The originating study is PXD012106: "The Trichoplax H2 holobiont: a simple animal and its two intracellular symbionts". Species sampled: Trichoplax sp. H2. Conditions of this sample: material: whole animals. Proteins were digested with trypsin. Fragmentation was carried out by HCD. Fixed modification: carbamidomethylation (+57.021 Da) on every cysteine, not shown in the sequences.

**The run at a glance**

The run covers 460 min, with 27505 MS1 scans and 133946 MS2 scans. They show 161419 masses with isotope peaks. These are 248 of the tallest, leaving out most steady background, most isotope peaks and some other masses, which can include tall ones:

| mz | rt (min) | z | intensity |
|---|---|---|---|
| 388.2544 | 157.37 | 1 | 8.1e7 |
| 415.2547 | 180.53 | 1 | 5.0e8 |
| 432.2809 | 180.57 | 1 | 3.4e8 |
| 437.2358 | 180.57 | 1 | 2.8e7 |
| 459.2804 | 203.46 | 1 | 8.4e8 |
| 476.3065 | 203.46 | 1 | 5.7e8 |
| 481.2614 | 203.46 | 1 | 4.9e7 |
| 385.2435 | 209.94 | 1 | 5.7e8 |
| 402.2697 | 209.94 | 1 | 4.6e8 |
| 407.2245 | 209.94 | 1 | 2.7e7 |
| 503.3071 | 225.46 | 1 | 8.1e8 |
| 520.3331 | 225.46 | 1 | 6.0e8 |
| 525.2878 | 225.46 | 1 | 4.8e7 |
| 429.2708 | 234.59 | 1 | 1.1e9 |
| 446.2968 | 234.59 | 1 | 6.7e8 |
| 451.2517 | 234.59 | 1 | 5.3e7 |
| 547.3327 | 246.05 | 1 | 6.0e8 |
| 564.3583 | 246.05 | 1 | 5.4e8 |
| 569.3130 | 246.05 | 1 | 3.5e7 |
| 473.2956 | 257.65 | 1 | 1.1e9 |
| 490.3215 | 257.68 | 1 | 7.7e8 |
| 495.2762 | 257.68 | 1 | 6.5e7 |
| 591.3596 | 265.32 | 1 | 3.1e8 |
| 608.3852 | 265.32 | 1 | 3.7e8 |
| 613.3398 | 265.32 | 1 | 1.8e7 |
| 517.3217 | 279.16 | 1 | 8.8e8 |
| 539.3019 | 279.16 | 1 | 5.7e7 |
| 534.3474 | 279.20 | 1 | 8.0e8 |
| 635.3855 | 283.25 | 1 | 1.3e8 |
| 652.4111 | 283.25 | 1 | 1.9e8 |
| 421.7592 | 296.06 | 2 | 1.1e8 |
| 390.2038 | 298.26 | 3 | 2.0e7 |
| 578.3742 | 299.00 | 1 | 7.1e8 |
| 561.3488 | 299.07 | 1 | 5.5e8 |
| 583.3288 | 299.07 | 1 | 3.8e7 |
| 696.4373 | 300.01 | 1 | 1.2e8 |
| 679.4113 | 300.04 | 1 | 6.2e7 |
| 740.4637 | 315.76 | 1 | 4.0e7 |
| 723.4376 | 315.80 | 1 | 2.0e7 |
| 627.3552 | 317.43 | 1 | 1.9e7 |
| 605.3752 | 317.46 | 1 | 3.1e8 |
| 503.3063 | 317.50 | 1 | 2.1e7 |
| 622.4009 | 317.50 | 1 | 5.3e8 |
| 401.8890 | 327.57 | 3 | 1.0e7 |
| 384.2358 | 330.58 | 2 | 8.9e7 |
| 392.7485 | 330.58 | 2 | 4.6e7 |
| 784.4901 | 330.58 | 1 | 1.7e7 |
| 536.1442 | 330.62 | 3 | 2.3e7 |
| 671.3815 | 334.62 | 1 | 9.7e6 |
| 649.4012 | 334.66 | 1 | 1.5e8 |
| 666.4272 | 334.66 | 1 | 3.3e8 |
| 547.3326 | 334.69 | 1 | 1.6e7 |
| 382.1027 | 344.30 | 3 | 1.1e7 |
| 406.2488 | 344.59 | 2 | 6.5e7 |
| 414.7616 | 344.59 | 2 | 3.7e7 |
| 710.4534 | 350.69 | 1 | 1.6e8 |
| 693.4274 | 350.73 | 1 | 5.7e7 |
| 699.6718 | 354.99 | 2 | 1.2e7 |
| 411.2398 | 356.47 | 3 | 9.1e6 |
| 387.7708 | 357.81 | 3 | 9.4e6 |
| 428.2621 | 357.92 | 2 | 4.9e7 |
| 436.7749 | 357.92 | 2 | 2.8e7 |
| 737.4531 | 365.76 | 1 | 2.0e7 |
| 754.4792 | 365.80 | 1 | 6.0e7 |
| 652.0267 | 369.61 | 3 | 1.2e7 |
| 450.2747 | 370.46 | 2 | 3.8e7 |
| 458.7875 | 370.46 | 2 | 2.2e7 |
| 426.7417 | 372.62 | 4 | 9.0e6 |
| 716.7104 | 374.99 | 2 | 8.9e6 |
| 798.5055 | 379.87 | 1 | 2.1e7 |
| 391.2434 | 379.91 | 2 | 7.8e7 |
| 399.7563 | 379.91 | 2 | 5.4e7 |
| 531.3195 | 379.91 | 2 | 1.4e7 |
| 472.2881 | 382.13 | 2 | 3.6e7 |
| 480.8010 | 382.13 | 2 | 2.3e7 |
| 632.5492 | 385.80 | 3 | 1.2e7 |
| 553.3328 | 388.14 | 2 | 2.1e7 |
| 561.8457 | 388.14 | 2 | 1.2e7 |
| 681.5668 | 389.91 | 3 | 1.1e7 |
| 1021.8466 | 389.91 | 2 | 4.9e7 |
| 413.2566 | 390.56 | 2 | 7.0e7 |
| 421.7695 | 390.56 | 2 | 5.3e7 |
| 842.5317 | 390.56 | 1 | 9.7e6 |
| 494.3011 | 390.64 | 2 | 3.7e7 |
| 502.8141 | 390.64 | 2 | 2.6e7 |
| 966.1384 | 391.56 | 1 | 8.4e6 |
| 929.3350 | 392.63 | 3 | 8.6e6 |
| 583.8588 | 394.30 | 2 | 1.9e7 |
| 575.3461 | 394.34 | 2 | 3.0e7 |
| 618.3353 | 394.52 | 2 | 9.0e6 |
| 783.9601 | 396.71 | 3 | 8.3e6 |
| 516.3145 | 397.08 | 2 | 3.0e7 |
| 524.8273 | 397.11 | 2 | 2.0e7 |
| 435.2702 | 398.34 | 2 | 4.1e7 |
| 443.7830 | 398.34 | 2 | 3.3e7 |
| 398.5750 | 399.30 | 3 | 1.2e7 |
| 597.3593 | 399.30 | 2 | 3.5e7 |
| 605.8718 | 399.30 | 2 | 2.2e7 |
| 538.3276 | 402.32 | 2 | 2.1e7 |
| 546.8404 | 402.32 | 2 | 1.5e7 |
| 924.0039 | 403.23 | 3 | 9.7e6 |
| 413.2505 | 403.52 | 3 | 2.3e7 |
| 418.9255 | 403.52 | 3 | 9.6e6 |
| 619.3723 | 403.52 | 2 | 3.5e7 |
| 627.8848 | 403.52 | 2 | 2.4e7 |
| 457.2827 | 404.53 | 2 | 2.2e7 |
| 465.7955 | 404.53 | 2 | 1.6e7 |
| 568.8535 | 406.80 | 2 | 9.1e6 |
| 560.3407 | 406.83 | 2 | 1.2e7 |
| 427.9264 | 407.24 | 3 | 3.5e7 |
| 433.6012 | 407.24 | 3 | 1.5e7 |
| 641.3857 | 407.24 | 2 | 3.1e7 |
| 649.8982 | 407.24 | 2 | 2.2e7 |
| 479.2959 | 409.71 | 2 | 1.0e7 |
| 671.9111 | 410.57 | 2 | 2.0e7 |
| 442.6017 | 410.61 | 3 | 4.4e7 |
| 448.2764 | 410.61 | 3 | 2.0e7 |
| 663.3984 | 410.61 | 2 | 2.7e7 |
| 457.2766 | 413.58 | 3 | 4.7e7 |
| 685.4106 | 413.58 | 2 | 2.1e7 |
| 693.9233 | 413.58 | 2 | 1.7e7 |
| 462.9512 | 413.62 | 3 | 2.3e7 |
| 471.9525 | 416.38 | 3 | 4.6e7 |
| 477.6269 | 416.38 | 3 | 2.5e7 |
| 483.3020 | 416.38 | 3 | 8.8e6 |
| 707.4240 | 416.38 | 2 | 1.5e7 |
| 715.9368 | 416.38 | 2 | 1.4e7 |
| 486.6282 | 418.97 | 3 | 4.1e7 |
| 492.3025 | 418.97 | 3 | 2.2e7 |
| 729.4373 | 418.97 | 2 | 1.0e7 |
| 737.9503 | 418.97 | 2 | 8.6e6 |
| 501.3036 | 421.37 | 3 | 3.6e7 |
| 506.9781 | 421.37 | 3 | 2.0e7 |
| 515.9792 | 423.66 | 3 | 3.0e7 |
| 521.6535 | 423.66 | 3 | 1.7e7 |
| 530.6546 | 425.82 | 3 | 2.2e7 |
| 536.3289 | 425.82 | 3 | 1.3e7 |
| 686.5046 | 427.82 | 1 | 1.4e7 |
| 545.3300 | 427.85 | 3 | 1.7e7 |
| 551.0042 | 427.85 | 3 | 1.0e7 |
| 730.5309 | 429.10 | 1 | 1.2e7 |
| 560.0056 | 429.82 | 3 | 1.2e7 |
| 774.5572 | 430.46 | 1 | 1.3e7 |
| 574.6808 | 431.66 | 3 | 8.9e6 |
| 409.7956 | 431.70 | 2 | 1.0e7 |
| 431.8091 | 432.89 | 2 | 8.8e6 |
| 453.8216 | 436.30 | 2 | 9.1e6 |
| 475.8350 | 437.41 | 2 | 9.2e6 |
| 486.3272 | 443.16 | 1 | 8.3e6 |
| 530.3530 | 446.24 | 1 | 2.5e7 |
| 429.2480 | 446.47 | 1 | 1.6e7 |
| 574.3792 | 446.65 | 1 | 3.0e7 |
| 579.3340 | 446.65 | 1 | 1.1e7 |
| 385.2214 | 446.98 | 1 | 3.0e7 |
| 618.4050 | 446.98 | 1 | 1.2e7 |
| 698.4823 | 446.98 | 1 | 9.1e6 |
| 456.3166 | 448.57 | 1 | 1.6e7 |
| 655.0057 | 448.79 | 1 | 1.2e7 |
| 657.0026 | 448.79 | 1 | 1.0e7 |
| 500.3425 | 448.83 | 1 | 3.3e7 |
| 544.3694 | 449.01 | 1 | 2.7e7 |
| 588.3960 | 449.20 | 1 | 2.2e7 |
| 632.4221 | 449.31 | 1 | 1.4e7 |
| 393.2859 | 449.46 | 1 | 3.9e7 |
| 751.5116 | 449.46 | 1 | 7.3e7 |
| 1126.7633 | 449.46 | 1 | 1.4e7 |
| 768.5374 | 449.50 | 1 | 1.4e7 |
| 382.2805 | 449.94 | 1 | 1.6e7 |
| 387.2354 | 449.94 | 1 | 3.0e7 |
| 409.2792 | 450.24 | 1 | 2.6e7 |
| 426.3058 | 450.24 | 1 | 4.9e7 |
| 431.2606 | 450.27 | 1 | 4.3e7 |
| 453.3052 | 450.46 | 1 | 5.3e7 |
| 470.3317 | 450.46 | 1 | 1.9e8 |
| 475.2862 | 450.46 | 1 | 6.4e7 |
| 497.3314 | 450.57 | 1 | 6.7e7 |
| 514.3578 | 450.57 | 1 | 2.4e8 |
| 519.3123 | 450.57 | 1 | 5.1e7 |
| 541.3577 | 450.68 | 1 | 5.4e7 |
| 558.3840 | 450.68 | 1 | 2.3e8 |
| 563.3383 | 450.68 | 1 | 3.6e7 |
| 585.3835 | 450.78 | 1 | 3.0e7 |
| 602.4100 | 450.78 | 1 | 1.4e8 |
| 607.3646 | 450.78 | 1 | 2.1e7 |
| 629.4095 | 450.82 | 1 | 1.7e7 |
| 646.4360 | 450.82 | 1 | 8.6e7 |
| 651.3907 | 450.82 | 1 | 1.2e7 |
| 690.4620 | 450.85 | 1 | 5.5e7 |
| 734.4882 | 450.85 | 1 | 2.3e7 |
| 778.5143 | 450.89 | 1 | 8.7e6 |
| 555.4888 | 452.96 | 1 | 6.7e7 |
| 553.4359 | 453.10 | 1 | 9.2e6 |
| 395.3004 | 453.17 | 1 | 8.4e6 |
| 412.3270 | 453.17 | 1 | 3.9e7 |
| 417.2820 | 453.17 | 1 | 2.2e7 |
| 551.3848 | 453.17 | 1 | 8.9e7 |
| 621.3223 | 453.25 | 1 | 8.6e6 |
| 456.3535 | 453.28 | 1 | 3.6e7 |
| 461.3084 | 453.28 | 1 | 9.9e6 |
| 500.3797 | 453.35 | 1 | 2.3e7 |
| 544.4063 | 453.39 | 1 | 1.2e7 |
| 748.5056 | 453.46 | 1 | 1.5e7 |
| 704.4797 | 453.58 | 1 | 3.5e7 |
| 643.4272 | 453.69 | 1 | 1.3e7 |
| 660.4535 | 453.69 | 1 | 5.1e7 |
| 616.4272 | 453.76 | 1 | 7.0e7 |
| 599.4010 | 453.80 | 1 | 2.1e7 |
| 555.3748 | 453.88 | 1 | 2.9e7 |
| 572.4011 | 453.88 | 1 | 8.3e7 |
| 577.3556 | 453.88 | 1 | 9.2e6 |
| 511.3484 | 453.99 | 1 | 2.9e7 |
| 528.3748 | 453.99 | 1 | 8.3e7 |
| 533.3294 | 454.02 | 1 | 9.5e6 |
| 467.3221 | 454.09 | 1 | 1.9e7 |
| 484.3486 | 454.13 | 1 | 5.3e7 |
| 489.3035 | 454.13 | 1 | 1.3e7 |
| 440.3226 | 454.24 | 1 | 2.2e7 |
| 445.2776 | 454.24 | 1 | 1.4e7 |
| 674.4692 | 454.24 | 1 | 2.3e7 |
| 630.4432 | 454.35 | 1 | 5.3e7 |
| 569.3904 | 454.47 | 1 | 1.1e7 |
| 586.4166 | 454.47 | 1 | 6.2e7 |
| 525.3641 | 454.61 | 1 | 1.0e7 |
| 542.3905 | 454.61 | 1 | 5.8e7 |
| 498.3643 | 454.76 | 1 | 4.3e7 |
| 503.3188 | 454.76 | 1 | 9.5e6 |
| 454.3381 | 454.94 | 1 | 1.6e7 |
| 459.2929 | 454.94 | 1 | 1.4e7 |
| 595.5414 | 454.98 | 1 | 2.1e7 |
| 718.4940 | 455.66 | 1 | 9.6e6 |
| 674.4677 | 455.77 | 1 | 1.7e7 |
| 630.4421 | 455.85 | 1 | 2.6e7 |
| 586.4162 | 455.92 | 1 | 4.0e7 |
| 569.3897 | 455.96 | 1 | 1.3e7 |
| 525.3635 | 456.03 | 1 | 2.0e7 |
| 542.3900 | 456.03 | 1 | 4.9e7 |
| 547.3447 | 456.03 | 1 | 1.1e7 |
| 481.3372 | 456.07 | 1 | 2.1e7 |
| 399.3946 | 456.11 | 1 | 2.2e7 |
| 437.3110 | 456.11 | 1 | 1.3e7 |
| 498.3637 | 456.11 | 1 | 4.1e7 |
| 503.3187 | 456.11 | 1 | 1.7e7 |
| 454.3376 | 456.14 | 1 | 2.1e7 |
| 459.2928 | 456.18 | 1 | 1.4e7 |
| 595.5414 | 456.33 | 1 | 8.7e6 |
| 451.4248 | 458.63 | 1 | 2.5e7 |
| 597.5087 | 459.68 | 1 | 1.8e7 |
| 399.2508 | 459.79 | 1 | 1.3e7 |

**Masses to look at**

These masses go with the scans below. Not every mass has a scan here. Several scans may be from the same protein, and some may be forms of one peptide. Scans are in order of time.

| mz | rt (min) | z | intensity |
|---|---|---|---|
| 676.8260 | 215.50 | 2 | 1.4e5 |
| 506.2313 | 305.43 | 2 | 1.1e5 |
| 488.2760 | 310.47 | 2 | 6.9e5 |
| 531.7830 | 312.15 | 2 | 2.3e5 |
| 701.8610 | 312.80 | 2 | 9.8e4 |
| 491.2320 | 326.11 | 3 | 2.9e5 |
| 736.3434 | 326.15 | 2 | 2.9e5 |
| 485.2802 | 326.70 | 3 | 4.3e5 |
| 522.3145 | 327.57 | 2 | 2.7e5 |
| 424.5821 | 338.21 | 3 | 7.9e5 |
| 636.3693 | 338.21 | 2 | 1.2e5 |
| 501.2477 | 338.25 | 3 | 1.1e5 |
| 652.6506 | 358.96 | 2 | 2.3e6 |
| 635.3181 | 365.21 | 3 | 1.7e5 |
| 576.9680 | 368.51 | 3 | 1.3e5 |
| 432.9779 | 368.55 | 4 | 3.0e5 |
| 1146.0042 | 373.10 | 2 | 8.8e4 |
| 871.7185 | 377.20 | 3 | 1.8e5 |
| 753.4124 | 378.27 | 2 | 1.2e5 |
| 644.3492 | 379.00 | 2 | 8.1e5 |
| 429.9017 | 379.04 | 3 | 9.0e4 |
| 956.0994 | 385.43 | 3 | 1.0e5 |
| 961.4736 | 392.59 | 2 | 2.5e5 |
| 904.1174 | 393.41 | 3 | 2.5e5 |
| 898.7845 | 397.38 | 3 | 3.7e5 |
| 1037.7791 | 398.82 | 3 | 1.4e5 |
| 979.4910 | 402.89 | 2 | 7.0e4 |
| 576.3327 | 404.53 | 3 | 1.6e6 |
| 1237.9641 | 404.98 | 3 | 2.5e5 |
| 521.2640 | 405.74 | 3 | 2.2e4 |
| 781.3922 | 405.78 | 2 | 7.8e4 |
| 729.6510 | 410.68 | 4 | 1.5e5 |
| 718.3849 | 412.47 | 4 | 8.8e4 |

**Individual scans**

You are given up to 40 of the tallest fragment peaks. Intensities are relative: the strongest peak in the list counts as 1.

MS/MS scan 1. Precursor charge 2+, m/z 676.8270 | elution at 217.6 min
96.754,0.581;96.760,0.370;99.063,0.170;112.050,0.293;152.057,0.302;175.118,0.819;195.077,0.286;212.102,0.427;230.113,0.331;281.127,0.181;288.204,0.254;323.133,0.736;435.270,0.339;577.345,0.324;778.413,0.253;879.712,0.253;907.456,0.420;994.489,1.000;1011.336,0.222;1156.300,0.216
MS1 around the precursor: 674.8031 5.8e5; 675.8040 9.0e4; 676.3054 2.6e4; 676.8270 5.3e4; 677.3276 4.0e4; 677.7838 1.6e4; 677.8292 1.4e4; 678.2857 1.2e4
Fragment annotation: 175.118 = y1, 212.102 = b2-H2O, 907.456 = y8, 230.113 = b2
Assignment: QTDTTSAICLSR
How sure: uncertain, 60%
Runners-up: something else (uncertain, 40%)

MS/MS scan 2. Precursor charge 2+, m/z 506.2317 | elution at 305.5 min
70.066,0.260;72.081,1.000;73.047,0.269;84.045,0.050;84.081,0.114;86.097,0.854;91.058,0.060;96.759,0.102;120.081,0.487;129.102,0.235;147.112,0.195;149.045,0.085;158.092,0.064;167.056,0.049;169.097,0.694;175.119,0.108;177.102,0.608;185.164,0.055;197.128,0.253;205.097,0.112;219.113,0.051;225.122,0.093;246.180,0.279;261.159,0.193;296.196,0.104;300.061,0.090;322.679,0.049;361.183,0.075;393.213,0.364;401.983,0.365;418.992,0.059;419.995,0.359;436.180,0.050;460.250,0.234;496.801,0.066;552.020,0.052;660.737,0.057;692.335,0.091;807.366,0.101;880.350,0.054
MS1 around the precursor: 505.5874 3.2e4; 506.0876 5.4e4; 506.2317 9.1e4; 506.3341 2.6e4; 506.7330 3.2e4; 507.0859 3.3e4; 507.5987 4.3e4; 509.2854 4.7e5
Fragment annotation: 72.081 = imm V, 177.102 = a2, 120.081 = imm F, 460.250 = y4, 205.097 = b2, 175.119 = y1, 807.366 = y7, 692.335 = y6, 361.183 = y3, 158.092 = y1-NH3, 84.045 = imm E-H2O
Assignment: GFDTMVGER
How sure: secure, 99%

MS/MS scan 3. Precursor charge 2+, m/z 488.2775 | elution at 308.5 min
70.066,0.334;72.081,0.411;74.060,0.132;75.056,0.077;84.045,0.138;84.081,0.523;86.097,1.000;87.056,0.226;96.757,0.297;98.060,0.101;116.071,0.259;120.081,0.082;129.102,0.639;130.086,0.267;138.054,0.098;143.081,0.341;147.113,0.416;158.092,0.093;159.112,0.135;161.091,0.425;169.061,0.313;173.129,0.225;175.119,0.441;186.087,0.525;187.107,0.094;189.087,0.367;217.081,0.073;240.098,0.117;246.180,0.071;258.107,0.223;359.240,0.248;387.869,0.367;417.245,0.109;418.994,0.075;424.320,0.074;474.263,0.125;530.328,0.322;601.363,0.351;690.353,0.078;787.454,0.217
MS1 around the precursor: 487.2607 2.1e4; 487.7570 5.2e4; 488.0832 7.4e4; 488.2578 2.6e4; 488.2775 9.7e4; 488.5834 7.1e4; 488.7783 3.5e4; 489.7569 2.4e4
Fragment annotation: 86.097 = imm L/I, 175.119 = y1, 161.091 = a2, 72.081 = imm V, 189.087 = b2, 601.363 = y5, 530.328 = y4, 258.107 = b3-H2O, 84.045 = imm E-H2O, 74.060 = imm T, 417.245 = y3, 158.092 = y1-NH3
Assignment: STSVALLER
How sure: secure, 99%

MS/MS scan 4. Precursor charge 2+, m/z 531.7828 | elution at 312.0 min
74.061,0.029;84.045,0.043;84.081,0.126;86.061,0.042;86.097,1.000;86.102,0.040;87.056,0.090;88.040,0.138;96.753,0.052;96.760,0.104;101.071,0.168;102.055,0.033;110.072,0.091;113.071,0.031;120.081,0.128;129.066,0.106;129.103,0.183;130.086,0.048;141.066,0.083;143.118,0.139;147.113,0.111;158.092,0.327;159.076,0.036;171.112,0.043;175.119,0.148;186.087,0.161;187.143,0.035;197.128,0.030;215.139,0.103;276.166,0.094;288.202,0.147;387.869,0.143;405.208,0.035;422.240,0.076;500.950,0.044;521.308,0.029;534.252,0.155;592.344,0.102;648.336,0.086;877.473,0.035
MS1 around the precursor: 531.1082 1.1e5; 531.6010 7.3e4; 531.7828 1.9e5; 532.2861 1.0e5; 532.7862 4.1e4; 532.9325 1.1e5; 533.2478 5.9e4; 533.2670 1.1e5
Fragment annotation: 86.097 = imm L/I, 158.092 = a2, 129.103 = y1-H2O, 101.071 = imm Q, 186.087 = b2, 143.118 = internal GI-CO, 88.040 = imm D, 120.081 = imm F, 84.081 = imm K-NH3, 147.113 = y1, 592.344 = y5, 87.056 = a1, 422.240 = y3, 130.086 = y1-NH3, 171.112 = internal GI, 84.045 = imm Q-NH3, 405.208 = y3-NH3, 877.473 = y8, 521.308 = y4
Assignment: NADGIAVFQK
How sure: secure, 99%

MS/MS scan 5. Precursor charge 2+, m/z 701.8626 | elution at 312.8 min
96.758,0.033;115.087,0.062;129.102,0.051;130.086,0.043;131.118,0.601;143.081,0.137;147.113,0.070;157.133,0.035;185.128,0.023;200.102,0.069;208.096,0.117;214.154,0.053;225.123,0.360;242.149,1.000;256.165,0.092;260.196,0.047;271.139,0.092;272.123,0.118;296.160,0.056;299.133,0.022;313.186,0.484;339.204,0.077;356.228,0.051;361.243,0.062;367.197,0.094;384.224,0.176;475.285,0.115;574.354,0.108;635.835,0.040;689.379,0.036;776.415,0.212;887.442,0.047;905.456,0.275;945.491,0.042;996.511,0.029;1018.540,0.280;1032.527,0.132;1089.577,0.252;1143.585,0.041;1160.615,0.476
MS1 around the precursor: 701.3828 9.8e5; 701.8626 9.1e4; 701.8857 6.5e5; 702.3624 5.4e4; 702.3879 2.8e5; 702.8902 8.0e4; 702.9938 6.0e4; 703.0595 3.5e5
Fragment annotation: 143.081 = b2, 1032.527 = y9, 272.123 = b3, 115.087 = a2, 945.491 = y8
Assignment: AAEVSTEALENIR
How sure: probable, 90%
Another precursor seems to contribute: LQAALESDVNTLK, 2+, precursor 701.38. Ions: 147.113 = y1, 242.149 = b2, 260.196 = y2, 313.186 = b3, 361.243 = y3, 384.224 = b4, 475.285 = y4, 574.354 = y5, 689.379 = y6, 776.415 = y7, 905.456 = y8, 1018.540 = y9, 1089.577 = y10, 1160.615 = y11

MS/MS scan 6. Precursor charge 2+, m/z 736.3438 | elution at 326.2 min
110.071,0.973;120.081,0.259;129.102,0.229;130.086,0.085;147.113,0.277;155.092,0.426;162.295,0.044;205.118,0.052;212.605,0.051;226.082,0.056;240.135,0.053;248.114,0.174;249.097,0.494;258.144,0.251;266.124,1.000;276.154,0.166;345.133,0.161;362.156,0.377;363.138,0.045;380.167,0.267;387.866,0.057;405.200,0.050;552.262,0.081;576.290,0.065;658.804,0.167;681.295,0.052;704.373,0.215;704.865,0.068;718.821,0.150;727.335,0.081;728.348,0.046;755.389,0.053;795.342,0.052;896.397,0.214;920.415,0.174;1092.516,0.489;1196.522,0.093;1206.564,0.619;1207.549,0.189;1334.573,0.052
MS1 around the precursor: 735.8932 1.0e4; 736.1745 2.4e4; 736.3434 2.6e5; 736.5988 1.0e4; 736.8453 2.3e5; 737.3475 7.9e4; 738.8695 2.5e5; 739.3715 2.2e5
Fragment annotation: 266.124 = b2, 110.071 = imm H, 1206.564 = y10, 249.097 = b2-NH3, 1092.516 = y9, 362.156 = b3-H2O, 147.113 = y1, 380.167 = b3, 120.081 = imm F, 258.144 = y2-H2O, 129.102 = y1-H2O, 896.397 = y7, 248.114 = b2-H2O, 920.415 = b8, 658.804 = y11-H2O²⁺, 276.154 = y2, 1196.522 = b10, 130.086 = y1-NH3, 727.335 = p-H2O²⁺, 552.262 = y4, 576.290 = b5, 795.342 = y6, 405.200 = y3, 363.138 = b3-NH3
Assignment: HQNPVTNEFEEK
How sure: secure, 99%

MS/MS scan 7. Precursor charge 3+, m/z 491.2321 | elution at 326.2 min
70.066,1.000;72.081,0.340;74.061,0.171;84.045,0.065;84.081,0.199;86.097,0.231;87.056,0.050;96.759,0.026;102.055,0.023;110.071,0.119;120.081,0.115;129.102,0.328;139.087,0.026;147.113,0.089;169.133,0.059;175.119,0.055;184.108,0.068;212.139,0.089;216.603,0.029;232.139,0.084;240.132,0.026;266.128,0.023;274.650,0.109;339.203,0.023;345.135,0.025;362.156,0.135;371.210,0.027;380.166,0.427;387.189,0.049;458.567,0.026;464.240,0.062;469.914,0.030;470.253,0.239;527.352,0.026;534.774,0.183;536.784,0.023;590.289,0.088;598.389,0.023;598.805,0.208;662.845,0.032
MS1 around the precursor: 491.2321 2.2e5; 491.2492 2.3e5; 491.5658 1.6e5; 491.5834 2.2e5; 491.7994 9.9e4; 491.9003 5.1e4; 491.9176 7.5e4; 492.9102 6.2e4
Same neutral mass as scan 6, at another charge and at about the same time. Recurring here: scan 6's b2, b3 and y1.
Fragment annotation: 70.066 = imm P, 380.166 = b3, 72.081 = imm V, 129.102 = y1-H2O, 84.081 = imm K-NH3, 74.061 = y1²⁺, 362.156 = b3-H2O, 110.071 = imm H, 120.081 = imm F, 147.113 = y1, 84.045 = imm E-H2O, 87.056 = imm N, 387.189 = y3-H2O, 102.055 = imm E, 266.128 = b2
Assignment: HQNPVTNEFEEK
How sure: favoured, 80%
Runners-up: something else (outside chance, 20%)

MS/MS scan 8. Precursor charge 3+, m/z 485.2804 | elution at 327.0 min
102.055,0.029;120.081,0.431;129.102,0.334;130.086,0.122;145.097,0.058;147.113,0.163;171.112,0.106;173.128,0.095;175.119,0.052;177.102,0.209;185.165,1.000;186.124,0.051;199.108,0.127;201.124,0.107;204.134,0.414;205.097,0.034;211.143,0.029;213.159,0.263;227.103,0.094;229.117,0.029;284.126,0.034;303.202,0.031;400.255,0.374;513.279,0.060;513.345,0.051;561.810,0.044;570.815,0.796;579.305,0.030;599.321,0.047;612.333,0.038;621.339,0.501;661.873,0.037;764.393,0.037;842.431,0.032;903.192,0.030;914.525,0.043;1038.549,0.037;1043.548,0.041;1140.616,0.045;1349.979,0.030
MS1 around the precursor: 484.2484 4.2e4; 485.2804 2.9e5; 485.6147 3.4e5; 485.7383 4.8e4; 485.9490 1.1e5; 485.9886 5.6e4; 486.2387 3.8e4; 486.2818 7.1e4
Fragment annotation: 185.165 = a2, 570.815 = y11²⁺, 621.339 = y12²⁺, 204.134 = y2, 400.255 = y4, 129.102 = y1-H2O, 213.159 = b2, 147.113 = y1, 199.108 = internal TP, 130.086 = y1-NH3, 201.124 = internal VT, 171.112 = internal TP-CO, 173.128 = internal VT-CO, 227.103 = internal PE, 513.279 = y10-H2O²⁺, 186.124 = y2-H2O, 1140.616 = y11, 561.810 = y11-H2O²⁺, 914.525 = y9, 612.333 = y12-H2O²⁺, 661.873 = y13-H2O²⁺, 284.126 = internal PEG, 303.202 = y3, 229.117 = internal DI, 102.055 = imm E, 211.143 = internal IP
Assignment: IVTPEGTKDIPVGK
How sure: secure, 99%

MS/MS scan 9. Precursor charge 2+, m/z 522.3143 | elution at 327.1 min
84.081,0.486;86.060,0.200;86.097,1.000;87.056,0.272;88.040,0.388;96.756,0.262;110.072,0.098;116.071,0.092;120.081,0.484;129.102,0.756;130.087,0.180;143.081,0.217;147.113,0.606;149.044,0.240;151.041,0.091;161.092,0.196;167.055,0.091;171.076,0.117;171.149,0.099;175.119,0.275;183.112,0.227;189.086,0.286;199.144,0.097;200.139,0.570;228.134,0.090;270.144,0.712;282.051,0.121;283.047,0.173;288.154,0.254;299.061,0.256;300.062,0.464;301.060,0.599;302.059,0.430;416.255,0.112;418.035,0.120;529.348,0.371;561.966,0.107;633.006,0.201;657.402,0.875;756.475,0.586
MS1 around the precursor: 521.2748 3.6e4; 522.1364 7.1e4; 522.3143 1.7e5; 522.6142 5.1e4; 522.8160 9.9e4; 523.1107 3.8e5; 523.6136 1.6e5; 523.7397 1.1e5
Fragment annotation: 86.097 = imm L/I, 657.402 = y5, 270.144 = b3-H2O, 756.475 = y6, 529.348 = y4, 189.086 = b2, 175.119 = y1, 288.154 = b3, 161.092 = a2, 171.076 = b2-H2O, 416.255 = y3
Assignment: STVVQLIQR
How sure: secure, 99%

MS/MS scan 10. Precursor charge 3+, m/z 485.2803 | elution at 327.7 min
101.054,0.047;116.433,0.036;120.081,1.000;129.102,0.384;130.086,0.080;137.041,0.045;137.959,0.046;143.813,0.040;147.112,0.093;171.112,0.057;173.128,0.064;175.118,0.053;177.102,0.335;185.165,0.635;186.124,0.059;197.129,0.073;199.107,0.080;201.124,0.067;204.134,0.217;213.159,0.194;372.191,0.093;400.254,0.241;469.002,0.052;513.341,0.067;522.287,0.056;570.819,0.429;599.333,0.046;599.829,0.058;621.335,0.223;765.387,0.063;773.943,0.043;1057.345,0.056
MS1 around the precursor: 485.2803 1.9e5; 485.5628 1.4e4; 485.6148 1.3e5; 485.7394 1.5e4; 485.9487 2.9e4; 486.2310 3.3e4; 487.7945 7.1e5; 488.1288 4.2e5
The same precursor as scan 8. Recurring here: that scan's b2, y1, y2, y4, y11²⁺ and y12²⁺.
Fragment annotation: 185.165 = a2, 570.819 = y11²⁺, 129.102 = y1-H2O, 400.254 = y4, 621.335 = y12²⁺, 204.134 = y2, 213.159 = b2, 147.112 = y1, 130.086 = y1-NH3, 199.107 = internal TP, 197.129 = internal PV, 513.341 = y5, 201.124 = internal VT, 173.128 = internal VT-CO, 186.124 = y2-H2O, 171.112 = internal TP-CO, 522.287 = y10²⁺
Assignment: IVTPEGTKDIPVGK
How sure: secure, 99%

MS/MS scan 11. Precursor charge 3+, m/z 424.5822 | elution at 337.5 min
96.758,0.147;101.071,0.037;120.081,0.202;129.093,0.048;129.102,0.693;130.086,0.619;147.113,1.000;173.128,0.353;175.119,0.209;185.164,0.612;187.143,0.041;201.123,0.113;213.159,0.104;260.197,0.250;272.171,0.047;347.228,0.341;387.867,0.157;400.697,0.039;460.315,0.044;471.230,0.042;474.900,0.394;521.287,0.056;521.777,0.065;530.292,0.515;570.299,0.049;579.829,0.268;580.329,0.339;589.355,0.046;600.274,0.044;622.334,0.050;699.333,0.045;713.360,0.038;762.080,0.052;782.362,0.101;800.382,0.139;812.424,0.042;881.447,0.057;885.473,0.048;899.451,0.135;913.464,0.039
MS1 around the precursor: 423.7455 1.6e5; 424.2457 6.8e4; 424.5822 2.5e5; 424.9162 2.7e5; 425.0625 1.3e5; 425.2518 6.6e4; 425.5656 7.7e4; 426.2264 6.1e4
Fragment annotation: 147.113 = y1, 129.102 = y1-H2O, 130.086 = y1-NH3, 185.164 = a2, 530.292 = y9²⁺, 173.128 = internal LS-CO, 347.228 = y3, 580.329 = y10²⁺ M+1, 579.829 = y10²⁺, 260.197 = y2, 201.123 = internal LS, 213.159 = b2, 521.777 = y9-NH3²⁺, 521.287 = y9-H2O²⁺, 589.355 = y5, 460.315 = y4, 812.424 = b7, 471.230 = internal QRAD, 101.071 = imm Q
Assignment: IVQRADELSIK
How sure: secure, 99%

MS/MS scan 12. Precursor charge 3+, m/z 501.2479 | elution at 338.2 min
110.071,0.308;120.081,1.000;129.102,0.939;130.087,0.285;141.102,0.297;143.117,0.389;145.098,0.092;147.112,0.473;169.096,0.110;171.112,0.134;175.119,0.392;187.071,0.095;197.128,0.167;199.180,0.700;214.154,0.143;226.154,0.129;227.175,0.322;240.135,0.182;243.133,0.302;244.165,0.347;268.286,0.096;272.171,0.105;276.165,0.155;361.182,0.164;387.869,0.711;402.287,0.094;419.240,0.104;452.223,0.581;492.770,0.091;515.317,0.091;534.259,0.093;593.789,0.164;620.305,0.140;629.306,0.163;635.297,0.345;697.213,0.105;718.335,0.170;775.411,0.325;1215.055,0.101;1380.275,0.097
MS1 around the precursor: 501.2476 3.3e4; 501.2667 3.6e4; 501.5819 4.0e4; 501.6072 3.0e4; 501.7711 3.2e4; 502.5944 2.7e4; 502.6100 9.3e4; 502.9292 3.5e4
Fragment annotation: 120.081 = imm F, 452.223 = y12³⁺, 175.119 = y1, 635.297 = y5, 110.071 = imm H, 240.135 = internal PAA, 593.789 = y10²⁺, 629.306 = y11²⁺, 276.165 = y2, 620.305 = y11-H2O²⁺
Assignment: FPAATELHTEETR
How sure: secure, 99%

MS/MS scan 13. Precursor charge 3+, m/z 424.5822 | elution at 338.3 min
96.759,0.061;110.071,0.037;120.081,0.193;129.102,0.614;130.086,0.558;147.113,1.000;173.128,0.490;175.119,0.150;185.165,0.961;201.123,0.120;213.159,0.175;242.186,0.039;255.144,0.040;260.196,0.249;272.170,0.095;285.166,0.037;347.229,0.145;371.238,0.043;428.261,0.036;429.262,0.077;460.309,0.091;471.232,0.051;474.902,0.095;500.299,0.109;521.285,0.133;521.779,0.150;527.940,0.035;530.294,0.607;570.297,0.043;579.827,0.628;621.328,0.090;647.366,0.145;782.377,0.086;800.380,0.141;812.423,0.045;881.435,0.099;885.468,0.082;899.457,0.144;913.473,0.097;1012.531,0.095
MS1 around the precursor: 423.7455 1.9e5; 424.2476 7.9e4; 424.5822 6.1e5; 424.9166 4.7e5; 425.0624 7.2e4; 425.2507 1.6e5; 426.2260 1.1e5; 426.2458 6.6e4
Same precursor as scan 11. Recurring here: that scan's b2, b7, y1, y2, y3, y4, y9²⁺ and y10²⁺.
Fragment annotation: 147.113 = y1, 185.165 = a2, 579.827 = y10²⁺, 129.102 = y1-H2O, 530.294 = y9²⁺, 130.086 = y1-NH3, 173.128 = internal LS-CO, 260.196 = y2, 213.159 = b2, 521.779 = y9-NH3²⁺, 347.229 = y3, 521.285 = y9-H2O²⁺, 201.123 = internal LS, 1012.531 = b9, 460.309 = y4, 471.232 = internal QRAD, 812.423 = b7, 242.186 = y2-H2O, 285.166 = internal QR
Assignment: IVQRADELSIK
How sure: secure, 99%

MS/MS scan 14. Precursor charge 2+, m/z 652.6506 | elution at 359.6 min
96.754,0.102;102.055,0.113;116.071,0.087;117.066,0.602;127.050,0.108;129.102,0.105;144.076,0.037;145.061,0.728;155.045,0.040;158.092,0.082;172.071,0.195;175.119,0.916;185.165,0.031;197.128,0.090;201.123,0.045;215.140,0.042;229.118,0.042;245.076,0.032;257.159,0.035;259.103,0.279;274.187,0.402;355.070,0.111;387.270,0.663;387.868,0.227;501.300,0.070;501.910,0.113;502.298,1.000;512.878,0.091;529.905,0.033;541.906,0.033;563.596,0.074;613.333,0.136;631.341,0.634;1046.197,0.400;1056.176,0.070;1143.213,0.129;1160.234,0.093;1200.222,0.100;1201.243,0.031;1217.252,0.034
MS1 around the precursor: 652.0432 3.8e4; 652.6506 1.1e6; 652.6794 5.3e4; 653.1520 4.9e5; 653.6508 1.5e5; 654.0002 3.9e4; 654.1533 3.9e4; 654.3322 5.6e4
Fragment annotation: no assignments
Assignment: no peptide assigned

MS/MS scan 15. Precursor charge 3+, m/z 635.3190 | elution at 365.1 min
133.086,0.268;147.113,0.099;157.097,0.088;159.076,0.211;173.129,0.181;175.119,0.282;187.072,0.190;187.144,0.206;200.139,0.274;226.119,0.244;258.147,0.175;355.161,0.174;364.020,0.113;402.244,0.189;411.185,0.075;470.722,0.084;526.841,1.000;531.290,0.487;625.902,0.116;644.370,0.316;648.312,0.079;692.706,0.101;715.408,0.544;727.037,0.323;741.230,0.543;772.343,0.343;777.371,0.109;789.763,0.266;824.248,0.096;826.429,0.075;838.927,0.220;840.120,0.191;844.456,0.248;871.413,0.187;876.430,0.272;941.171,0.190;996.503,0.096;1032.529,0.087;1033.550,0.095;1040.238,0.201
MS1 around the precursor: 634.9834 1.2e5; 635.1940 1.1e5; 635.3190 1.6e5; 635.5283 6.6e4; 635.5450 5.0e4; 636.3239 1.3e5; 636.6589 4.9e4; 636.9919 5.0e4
Fragment annotation: 715.408 = y6, 531.290 = y4, 772.343 = b8, 644.370 = y5, 175.119 = y1, 844.456 = y7, 159.076 = a2, 187.072 = b2, 402.244 = y3, 871.413 = b9, 1032.529 = y9, 470.722 = b10-H2O²⁺, 826.429 = y7-H2O
Assignment: DAADKAAEVSTEALENIR at M+1
How sure: secure, 99%

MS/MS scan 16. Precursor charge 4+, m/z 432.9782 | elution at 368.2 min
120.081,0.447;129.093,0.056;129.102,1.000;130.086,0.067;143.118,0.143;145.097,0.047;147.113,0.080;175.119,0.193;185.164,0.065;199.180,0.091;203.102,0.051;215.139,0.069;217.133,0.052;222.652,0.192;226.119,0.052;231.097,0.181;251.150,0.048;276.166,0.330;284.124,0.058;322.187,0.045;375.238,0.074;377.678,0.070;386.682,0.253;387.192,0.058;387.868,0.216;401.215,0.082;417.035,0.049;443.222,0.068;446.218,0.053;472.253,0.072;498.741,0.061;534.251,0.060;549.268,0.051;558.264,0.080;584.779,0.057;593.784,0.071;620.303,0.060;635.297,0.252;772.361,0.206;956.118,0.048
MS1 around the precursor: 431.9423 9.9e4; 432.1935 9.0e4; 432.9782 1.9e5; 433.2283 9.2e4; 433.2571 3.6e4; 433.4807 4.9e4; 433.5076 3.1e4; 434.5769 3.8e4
Compared with scan 12, the neutral mass is about 227.16 Da heavier. Shared peaks include that scan's y1, y2, y5 and y10²⁺.
Fragment annotation: 120.081 = imm F, 276.166 = y2, 386.682 = y6²⁺, 635.297 = y5, 772.361 = y6, 175.119 = y1, 231.097 = internal TE, 558.264 = y9²⁺, 375.238 = b3, 593.784 = y10²⁺, 377.678 = y6-H2O²⁺, 443.222 = y7²⁺, 498.741 = y8-H2O²⁺, 620.303 = y11-H2O²⁺, 534.251 = y4, 387.192 = y3-H2O, 584.779 = y10-H2O²⁺, 203.102 = internal TE-CO, 549.268 = y9-H2O²⁺, 251.150 = internal LH
Assignment: VKFPAATELHTEETR
How sure: secure, 99%

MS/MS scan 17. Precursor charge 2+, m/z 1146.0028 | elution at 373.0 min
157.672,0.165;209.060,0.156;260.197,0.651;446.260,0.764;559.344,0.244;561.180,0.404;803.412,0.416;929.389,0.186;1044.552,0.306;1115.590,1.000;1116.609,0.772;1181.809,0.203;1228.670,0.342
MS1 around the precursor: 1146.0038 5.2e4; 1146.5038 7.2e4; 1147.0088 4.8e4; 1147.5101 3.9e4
Fragment annotation: 1115.590 = y10, 446.260 = y4, 260.197 = y2, 803.412 = y7, 561.180 = b5, 1228.670 = y11, 1044.552 = y9, 559.344 = y5
Assignment: SDDNEDEEEIAQIDEIADLK
How sure: probable, 90%

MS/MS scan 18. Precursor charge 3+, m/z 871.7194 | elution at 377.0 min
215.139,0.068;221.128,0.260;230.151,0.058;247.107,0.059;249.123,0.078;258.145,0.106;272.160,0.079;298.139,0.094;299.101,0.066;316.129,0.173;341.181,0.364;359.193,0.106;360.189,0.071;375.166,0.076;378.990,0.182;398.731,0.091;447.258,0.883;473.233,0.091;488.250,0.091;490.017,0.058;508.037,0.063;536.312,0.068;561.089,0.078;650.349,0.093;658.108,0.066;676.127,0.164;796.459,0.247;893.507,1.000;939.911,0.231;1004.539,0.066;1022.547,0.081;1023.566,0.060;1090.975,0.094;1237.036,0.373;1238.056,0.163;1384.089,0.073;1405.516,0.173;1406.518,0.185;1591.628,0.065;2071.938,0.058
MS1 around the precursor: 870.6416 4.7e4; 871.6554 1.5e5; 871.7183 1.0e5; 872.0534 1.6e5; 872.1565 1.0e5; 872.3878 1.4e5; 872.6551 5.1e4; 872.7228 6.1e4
Fragment annotation: 893.507 = y8, 447.258 = y8²⁺, 341.181 = b3, 796.459 = y7, 1406.518 = b12 M+1, 316.129 = internal EW, 1405.516 = b12, 650.349 = internal PPLIDN, 473.233 = y4, 398.731 = y7²⁺, 1022.547 = y9, 1004.539 = y9-H2O
Assignment: KPDDWDAEM(ox)DGEWEPPLIDNPK
How sure: probable, 90%

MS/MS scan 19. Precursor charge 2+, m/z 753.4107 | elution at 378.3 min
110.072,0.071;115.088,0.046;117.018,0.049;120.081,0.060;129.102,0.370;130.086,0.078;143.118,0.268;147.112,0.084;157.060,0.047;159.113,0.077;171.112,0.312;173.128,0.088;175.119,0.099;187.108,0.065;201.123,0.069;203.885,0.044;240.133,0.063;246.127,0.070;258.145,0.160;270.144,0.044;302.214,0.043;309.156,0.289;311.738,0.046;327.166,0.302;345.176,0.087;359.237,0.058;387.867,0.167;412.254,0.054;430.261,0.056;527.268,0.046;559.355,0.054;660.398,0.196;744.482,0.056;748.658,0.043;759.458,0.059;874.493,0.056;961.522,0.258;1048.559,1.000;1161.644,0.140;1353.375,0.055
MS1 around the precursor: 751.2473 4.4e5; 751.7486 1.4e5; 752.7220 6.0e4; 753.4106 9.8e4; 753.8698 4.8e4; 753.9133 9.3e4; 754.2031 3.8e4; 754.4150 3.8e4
Fragment annotation: 1048.559 = y10, 171.112 = b2, 327.166 = b4-H2O, 143.118 = a2, 961.522 = y9, 660.398 = y6, 258.145 = b3, 1161.644 = y11, 175.119 = y1, 173.128 = internal LS-CO, 345.176 = b4, 201.123 = internal LS, 240.133 = b3-H2O, 759.458 = y7, 359.237 = y3, 874.493 = y8, 559.355 = y5
Assignment: GLSSISSDVTSLALR
How sure: secure, 99%

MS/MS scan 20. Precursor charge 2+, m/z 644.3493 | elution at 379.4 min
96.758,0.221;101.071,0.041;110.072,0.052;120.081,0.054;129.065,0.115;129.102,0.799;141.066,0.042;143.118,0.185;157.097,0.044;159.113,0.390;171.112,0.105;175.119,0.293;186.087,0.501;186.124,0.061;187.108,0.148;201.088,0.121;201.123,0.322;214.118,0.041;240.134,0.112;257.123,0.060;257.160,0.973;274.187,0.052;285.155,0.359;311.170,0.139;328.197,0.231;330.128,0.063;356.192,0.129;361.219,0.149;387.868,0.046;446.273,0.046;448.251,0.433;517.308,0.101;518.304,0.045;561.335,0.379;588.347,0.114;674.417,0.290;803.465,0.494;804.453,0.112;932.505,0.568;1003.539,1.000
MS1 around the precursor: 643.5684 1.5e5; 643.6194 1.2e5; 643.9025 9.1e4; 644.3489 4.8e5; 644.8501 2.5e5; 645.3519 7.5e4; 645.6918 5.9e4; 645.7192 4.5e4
Fragment annotation: 1003.539 = y9, 257.160 = y2-NH3, 129.102 = internal GV-CO, 932.505 = y8, 186.087 = b3, 803.465 = y7, 448.251 = y4, 159.113 = internal SV-CO, 561.335 = y5, 285.155 = b4, 201.123 = internal LS, 175.119 = y1, 674.417 = y6, 328.197 = a5, 143.118 = internal VA-CO, 361.219 = y3, 187.108 = internal SV, 356.192 = b5, 201.088 = internal AE, 129.065 = b2, 171.112 = internal VA, 330.128 = internal AEE, 274.187 = y2, 157.097 = internal GV, 214.118 = internal GGV, 101.071 = a2
Assignment: AGGVAEEILSSVR
How sure: secure, 99%

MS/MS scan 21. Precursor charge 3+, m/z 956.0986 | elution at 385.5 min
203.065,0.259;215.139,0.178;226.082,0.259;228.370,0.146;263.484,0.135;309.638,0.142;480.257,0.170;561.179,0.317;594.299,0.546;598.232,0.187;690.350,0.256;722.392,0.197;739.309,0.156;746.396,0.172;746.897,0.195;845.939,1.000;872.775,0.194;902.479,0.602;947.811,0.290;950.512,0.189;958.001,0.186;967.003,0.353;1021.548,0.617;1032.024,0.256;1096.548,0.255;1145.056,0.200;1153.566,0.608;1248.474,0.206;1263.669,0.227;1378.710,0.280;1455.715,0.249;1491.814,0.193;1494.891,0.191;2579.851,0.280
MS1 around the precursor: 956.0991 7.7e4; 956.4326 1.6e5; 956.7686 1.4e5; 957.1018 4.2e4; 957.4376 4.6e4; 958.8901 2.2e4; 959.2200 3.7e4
Against scan 17, the neutral mass is about 575.28 Da heavier. The peaks in common include that scan's b5. Shifted by that mass: scan 17's y4 to 1021.548 (y9 here), y7 to 1378.710 (y12 here).
Fragment annotation: 845.939 = y15²⁺, 1021.548 = y9, 1153.566 = y20²⁺, 902.479 = y16²⁺, 594.299 = y5, 967.003 = y17²⁺, 561.179 = b5, 1378.710 = y12, 203.065 = b2, 1263.669 = y11, 1145.056 = y20-NH3²⁺, 722.392 = y6, 746.897 = y13²⁺ M+1, 950.512 = y8, 958.001 = y17-H2O²⁺, 746.396 = y13²⁺, 480.257 = y4
Assignment: SDDNEDEEEIAQIDEIADLKNASFR
How sure: secure, 99%

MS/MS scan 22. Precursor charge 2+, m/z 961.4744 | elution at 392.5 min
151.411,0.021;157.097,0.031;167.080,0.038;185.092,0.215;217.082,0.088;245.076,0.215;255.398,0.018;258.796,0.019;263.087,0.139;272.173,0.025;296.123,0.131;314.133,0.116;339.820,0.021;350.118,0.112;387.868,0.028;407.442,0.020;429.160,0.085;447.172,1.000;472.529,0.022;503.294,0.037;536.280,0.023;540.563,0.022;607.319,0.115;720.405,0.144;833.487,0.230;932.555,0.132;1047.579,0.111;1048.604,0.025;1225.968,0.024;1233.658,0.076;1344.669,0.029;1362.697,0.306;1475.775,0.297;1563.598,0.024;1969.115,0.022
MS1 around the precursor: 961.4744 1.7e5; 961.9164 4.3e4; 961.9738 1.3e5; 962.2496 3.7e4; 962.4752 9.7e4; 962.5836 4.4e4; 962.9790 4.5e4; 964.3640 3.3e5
Fragment annotation: 447.172 = y4, 1362.697 = b13, 1475.775 = b14, 833.487 = b8, 185.092 = internal PS, 245.076 = y2-H2O, 720.405 = b7, 263.087 = y2, 932.555 = b9, 296.123 = internal PSE-H2O, 314.133 = internal PSE, 607.319 = b6, 350.118 = y3, 1047.579 = b10, 217.082 = internal SE, 429.160 = y4-H2O, 1233.658 = b12, 167.080 = internal PS-H2O, 157.097 = internal PS-CO, 1344.669 = b13-H2O, 536.280 = b5
Assignment: DGIIHALIVDGEEIPSED
How sure: secure, 99%

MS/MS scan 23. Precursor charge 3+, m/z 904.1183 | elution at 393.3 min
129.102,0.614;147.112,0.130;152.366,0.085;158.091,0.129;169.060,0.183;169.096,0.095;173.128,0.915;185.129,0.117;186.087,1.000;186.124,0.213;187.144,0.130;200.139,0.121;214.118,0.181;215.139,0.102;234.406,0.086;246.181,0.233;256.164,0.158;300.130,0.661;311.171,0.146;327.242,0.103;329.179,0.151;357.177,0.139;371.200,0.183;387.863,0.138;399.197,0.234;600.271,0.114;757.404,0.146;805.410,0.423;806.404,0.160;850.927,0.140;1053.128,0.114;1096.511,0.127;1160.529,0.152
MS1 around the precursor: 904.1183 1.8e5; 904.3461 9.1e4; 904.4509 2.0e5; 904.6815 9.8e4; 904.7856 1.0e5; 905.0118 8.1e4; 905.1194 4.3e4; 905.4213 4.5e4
Fragment annotation: 186.087 = b2, 300.130 = b3, 129.102 = y1-H2O, 399.197 = b4, 246.181 = y2, 371.200 = a4, 169.060 = b2-NH3, 256.164 = internal LAA, 1160.529 = y10, 311.171 = y5²⁺, 850.927 = y16²⁺, 357.177 = internal LQD, 147.112 = y1, 158.091 = a2
Assignment: NANVLAALQDGAVAELGTHDELM(ox)DVK
How sure: probable, 90%

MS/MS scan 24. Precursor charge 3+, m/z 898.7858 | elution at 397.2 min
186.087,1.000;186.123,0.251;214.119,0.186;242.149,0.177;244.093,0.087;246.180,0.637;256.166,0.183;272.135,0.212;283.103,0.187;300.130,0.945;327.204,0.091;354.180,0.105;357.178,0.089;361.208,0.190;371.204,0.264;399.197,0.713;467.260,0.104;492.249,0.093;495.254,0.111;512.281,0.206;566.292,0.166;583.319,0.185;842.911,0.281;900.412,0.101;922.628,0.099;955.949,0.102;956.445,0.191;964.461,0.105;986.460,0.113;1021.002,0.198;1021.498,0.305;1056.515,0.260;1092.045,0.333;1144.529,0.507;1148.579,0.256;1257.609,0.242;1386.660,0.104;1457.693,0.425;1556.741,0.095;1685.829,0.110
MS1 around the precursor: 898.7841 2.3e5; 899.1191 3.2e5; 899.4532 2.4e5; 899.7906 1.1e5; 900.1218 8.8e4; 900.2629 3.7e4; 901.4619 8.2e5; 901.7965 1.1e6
Compared with scan 23, the neutral mass is about 16.00 Da lighter. Shared peaks include scan 23's b2, b3, b4 and y2. Moved by the same mass, divided by the ion's charge: that scan's y10 to 1144.529, y16²⁺ to 842.911.
Fragment annotation: 186.087 = b2, 300.130 = b3, 399.197 = b4, 246.180 = y2, 1144.529 = y10, 1457.693 = y13, 1092.045 = y21²⁺, 1021.498 = y19²⁺ M+1, 842.911 = y16²⁺, 371.204 = a4, 1056.515 = y20²⁺, 1148.579 = y22²⁺, 186.123 = internal NV-CO, 1257.609 = y11, 272.135 = a3, 512.281 = b5, 1021.002 = y19²⁺, 956.445 = y18-NH3²⁺ M+1, 361.208 = y3, 283.103 = b3-NH3, 214.119 = internal NV, 583.319 = b6, 256.166 = internal LAA, 242.149 = internal LQ, 566.292 = b6-NH3, 986.460 = y8, 495.254 = b5-NH3, 964.461 = y18²⁺, 1386.660 = y12, 955.949 = y18-NH3²⁺, 492.249 = y4, 327.204 = internal NVL, 357.178 = internal LQD, 244.093 = internal QD
Assignment: NANVLAALQDGAVAELGTHDELMDVK
How sure: secure, 99%

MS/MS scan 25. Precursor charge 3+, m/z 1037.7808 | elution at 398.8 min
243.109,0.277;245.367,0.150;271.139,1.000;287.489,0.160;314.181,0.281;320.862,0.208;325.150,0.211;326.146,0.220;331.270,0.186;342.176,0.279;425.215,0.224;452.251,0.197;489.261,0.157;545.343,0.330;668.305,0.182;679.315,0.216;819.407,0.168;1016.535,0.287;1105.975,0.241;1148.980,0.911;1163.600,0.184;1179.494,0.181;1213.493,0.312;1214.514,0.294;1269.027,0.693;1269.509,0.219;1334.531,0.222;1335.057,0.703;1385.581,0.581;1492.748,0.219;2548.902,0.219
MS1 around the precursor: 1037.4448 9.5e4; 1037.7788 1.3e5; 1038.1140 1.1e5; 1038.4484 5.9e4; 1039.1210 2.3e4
Fragment annotation: 1213.493 = y10, 243.109 = b2, 1163.600 = b9
Assignment: QNDNFRKFILEN(deam)CGCNDSQACPFM(ox)K at M+1
How sure: uncertain, 40%
Runners-up: QNDNFRKFILENCGCN(deam)DSQACPFM(ox)K at M+1 (outside chance, 10%); something else (uncertain, 50%)

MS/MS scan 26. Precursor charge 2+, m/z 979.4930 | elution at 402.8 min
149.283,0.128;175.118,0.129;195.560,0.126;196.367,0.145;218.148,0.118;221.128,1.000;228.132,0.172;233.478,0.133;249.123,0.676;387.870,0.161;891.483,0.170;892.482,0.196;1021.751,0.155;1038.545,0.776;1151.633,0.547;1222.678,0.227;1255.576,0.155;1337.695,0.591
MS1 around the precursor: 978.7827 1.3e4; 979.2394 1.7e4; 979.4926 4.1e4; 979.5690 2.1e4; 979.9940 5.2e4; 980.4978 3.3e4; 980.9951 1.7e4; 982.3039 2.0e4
Fragment annotation: 221.128 = a2, 1038.545 = y10, 249.123 = b2, 1337.695 = y13, 1151.633 = y11, 1222.678 = y12, 891.483 = y9, 218.148 = y2
Assignment: TFADSVDALFAETSALTAK
How sure: probable, 90%

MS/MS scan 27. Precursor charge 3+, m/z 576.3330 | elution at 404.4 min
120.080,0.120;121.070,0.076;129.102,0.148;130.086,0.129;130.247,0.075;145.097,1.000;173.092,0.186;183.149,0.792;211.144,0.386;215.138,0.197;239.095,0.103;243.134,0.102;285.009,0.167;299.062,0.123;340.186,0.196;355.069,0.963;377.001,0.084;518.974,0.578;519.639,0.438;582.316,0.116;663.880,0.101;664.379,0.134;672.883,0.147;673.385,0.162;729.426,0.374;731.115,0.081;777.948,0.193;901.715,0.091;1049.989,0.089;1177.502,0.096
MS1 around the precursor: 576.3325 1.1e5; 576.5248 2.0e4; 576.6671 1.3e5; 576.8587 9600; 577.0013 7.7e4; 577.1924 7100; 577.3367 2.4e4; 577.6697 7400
Fragment annotation: no assignments
Assignment: unidentified

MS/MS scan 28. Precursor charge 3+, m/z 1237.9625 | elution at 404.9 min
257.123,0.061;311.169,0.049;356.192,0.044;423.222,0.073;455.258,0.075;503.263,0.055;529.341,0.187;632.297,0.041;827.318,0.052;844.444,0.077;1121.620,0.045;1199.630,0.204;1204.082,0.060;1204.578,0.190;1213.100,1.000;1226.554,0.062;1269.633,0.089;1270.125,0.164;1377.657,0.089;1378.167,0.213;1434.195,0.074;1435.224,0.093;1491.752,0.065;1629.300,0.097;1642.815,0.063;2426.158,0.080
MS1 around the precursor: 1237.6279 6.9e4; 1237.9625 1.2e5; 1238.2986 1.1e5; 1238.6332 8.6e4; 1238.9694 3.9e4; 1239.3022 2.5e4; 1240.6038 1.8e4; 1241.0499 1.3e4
Fragment annotation: 1213.100 = y23²⁺, 1378.167 = y26²⁺ M+1, 1199.630 = y11, 1204.578 = y23-NH3²⁺, 529.341 = y4, 1270.125 = y24²⁺ M+1, 1377.657 = y26²⁺, 1269.633 = y24²⁺, 844.444 = b9, 455.258 = b6, 1434.195 = y27²⁺, 423.222 = internal PPID, 1642.815 = y15, 257.123 = b4, 1204.082 = y23-H2O²⁺, 356.192 = b5
Assignment: GAGAVVFEIIDTIPPIDASSDEGEKPSNVTGDIQLR at M+1
How sure: probable, 90%

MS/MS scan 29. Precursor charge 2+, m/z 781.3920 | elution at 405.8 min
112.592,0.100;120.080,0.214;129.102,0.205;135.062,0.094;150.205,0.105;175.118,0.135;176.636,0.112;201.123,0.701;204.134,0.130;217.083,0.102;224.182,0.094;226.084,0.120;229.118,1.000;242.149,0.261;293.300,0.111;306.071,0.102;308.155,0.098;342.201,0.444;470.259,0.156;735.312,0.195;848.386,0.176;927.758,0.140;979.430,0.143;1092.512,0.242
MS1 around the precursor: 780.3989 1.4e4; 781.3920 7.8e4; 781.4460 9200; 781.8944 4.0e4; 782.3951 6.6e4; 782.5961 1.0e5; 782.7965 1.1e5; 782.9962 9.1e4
Fragment annotation: 229.118 = b2, 201.123 = a2, 342.201 = b3, 242.149 = internal LQ, 1092.512 = y10, 129.102 = y1-H2O, 735.312 = y7, 848.386 = y8, 470.259 = b4, 979.430 = y9, 204.134 = y2, 217.083 = internal SE
Assignment: DLLQLMIEASEDGK
How sure: secure, 99%

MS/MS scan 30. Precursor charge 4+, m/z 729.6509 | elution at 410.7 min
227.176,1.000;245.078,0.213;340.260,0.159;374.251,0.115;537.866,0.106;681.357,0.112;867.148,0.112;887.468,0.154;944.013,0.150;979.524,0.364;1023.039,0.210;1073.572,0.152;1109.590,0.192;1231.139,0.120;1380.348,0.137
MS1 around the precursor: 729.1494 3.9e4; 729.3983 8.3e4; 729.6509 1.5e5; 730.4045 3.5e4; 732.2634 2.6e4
Fragment annotation: 227.176 = b2, 979.524 = y18²⁺, 245.078 = internal DE, 1023.039 = y19²⁺, 340.260 = b3, 887.468 = y16²⁺, 1073.572 = y20²⁺, 944.013 = y17²⁺, 1231.139 = y23²⁺, 374.251 = y3
Assignment: ILLLDEATSALDTESEKIVQAALDKAR at M+2
How sure: probable, 90%

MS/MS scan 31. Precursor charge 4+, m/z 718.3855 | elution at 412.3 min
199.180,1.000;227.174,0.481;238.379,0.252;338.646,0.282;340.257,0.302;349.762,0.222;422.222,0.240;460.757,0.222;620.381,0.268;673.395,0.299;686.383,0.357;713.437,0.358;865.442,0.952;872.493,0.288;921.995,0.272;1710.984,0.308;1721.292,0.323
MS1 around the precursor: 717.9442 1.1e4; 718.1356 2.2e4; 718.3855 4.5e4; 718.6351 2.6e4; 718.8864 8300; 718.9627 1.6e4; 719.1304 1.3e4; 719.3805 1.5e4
Fragment annotation: 199.180 = a2, 865.442 = y16²⁺, 227.174 = b2, 686.383 = y13²⁺, 340.257 = b3, 673.395 = y6, 872.493 = y8, 921.995 = y17²⁺
Assignment: ILLLDEATSALDNESEAIVQAALDKAR at M+1
How sure: probable, 90%

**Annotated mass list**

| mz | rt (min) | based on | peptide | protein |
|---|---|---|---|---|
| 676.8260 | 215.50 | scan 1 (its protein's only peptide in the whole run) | QTDTTSAICLSR (uncertain) | transketolase (B3SEZ9), if the peptide is right (rests on one peptide) |
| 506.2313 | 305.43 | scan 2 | GFDTMVGER | Uncharacterized protein (B3RRZ8) |
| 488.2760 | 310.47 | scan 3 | STSVALLER | Uncharacterized protein (B3RRZ8) |
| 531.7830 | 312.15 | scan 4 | NADGIAVFQK | Uncharacterized protein (B3RRZ8) |
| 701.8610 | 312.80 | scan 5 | AAEVSTEALENIR | Uncharacterized protein (B3RRZ8) |
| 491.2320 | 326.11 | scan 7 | HQNPVTNEFEEK (uncertain) | Calnexin (B3RYH9), if the peptide is right |
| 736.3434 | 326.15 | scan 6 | HQNPVTNEFEEK | Calnexin (B3RYH9) |
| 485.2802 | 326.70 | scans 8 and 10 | IVTPEGTKDIPVGK | Acetyltransferase component of pyruvate dehydrogenase complex (B3S488) |
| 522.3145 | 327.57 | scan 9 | STVVQLIQR | Uncharacterized protein (B3RRZ8) |
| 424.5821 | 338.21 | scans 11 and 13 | IVQRADELSIK | 60S ribosomal protein L32 (B3RKJ8) |
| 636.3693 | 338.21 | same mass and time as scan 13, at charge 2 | IVQRADELSIK | 60S ribosomal protein L32 (B3RKJ8) |
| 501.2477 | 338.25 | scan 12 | FPAATELHTEETR | Lysine--tRNA ligase (B3RVL3) |
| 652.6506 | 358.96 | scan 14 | no label | - |
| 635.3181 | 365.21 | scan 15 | DAADKAAEVSTEALENIR at M+1 | Uncharacterized protein (B3RRZ8) |
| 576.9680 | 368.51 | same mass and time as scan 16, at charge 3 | VKFPAATELHTEETR | Lysine--tRNA ligase (B3RVL3) |
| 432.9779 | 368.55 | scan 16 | VKFPAATELHTEETR | Lysine--tRNA ligase (B3RVL3) |
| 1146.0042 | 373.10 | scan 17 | SDDNEDEEEIAQIDEIADLK | Uncharacterized protein (B3RRZ8) |
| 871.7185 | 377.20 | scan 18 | KPDDWDAEM(ox)DGEWEPPLIDNPK | Calnexin (B3RYH9) |
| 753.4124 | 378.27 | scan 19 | GLSSISSDVTSLALR | Acetyltransferase component of pyruvate dehydrogenase complex (B3S488) |
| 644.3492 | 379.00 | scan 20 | AGGVAEEILSSVR | Uncharacterized protein (B3RRZ8) |
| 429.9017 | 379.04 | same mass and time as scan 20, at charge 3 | AGGVAEEILSSVR | Uncharacterized protein (B3RRZ8) |
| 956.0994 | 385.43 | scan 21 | SDDNEDEEEIAQIDEIADLKNASFR | Uncharacterized protein (B3RRZ8) |
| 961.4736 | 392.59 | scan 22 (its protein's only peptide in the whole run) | DGIIHALIVDGEEIPSED | Fas apoptotic inhibitory molecule 1 (B3S9C3) (rests on one peptide) |
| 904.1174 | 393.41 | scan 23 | NANVLAALQDGAVAELGTHDELM(ox)DVK | Uncharacterized protein (B3RRZ8) |
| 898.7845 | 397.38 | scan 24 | NANVLAALQDGAVAELGTHDELMDVK | Uncharacterized protein (B3RRZ8) |
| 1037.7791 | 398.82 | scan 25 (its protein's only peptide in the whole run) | QNDNFRKFILEN(deam)CGCNDSQACPFM(ox)K at M+1 (only a guess) | ELMO domain-containing protein (B3RVM3), if the peptide is right (rests on one peptide) |
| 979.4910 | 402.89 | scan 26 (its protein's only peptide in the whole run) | TFADSVDALFAETSALTAK | Uncharacterized protein (B3RVN8) (rests on one peptide) |
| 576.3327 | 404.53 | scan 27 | no label | - |
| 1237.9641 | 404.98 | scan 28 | GAGAVVFEIIDTIPPIDASSDEGEKPSNVTGDIQLR at M+1 | Uncharacterized protein (B3RRZ8) |
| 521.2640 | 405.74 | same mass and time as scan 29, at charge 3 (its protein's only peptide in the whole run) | DLLQLMIEASEDGK | Cytochrome P450 (B3RRF2) (rests on one peptide) |
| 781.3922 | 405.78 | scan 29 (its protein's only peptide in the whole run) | DLLQLMIEASEDGK | Cytochrome P450 (B3RRF2) (rests on one peptide) |
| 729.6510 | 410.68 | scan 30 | ILLLDEATSALDTESEKIVQAALDKAR at M+2 | Uncharacterized protein (B3RRZ8) |
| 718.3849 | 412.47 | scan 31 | ILLLDEATSALDNESEAIVQAALDKAR at M+1 | Uncharacterized protein (B3RRZ8) |

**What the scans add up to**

- Scans 2, 3, 4, 5, 9, 15, 17, 20, 21, 23, 24, 28, 30 and 31: 13 peptides of Uncharacterized protein (TRIADDRAFT_54423, B3RRZ8, Trichoplax adhaerens). These scans cover residues 217-229, 327-362, 401-409, 486-494, 518-544, 561-586, 601-625, 866-883, 1055-1063, 1174-1200 and 1217-1226 of its 1253 residues.
- Scans 6 and 18: 2 peptides of Calnexin (TRIADDRAFT_50321, B3RYH9, Trichoplax adhaerens). These scans cover residues 130-141 and 261-282 of its 453 residues. Scan 7 may belong here too.
- Scans 8, 10 and 19: 2 peptides of Acetyltransferase component of pyruvate dehydrogenase complex (TRIADDRAFT_50632, B3S488, Trichoplax adhaerens). These scans cover residues 46-59 and 293-307 of its 408 residues.
- Scans 12 and 16: 2 peptides of Lysine--tRNA ligase (TRIADDRAFT_50208, B3RVL3, Trichoplax adhaerens). These scans cover residues 370-384 of its 547 residues.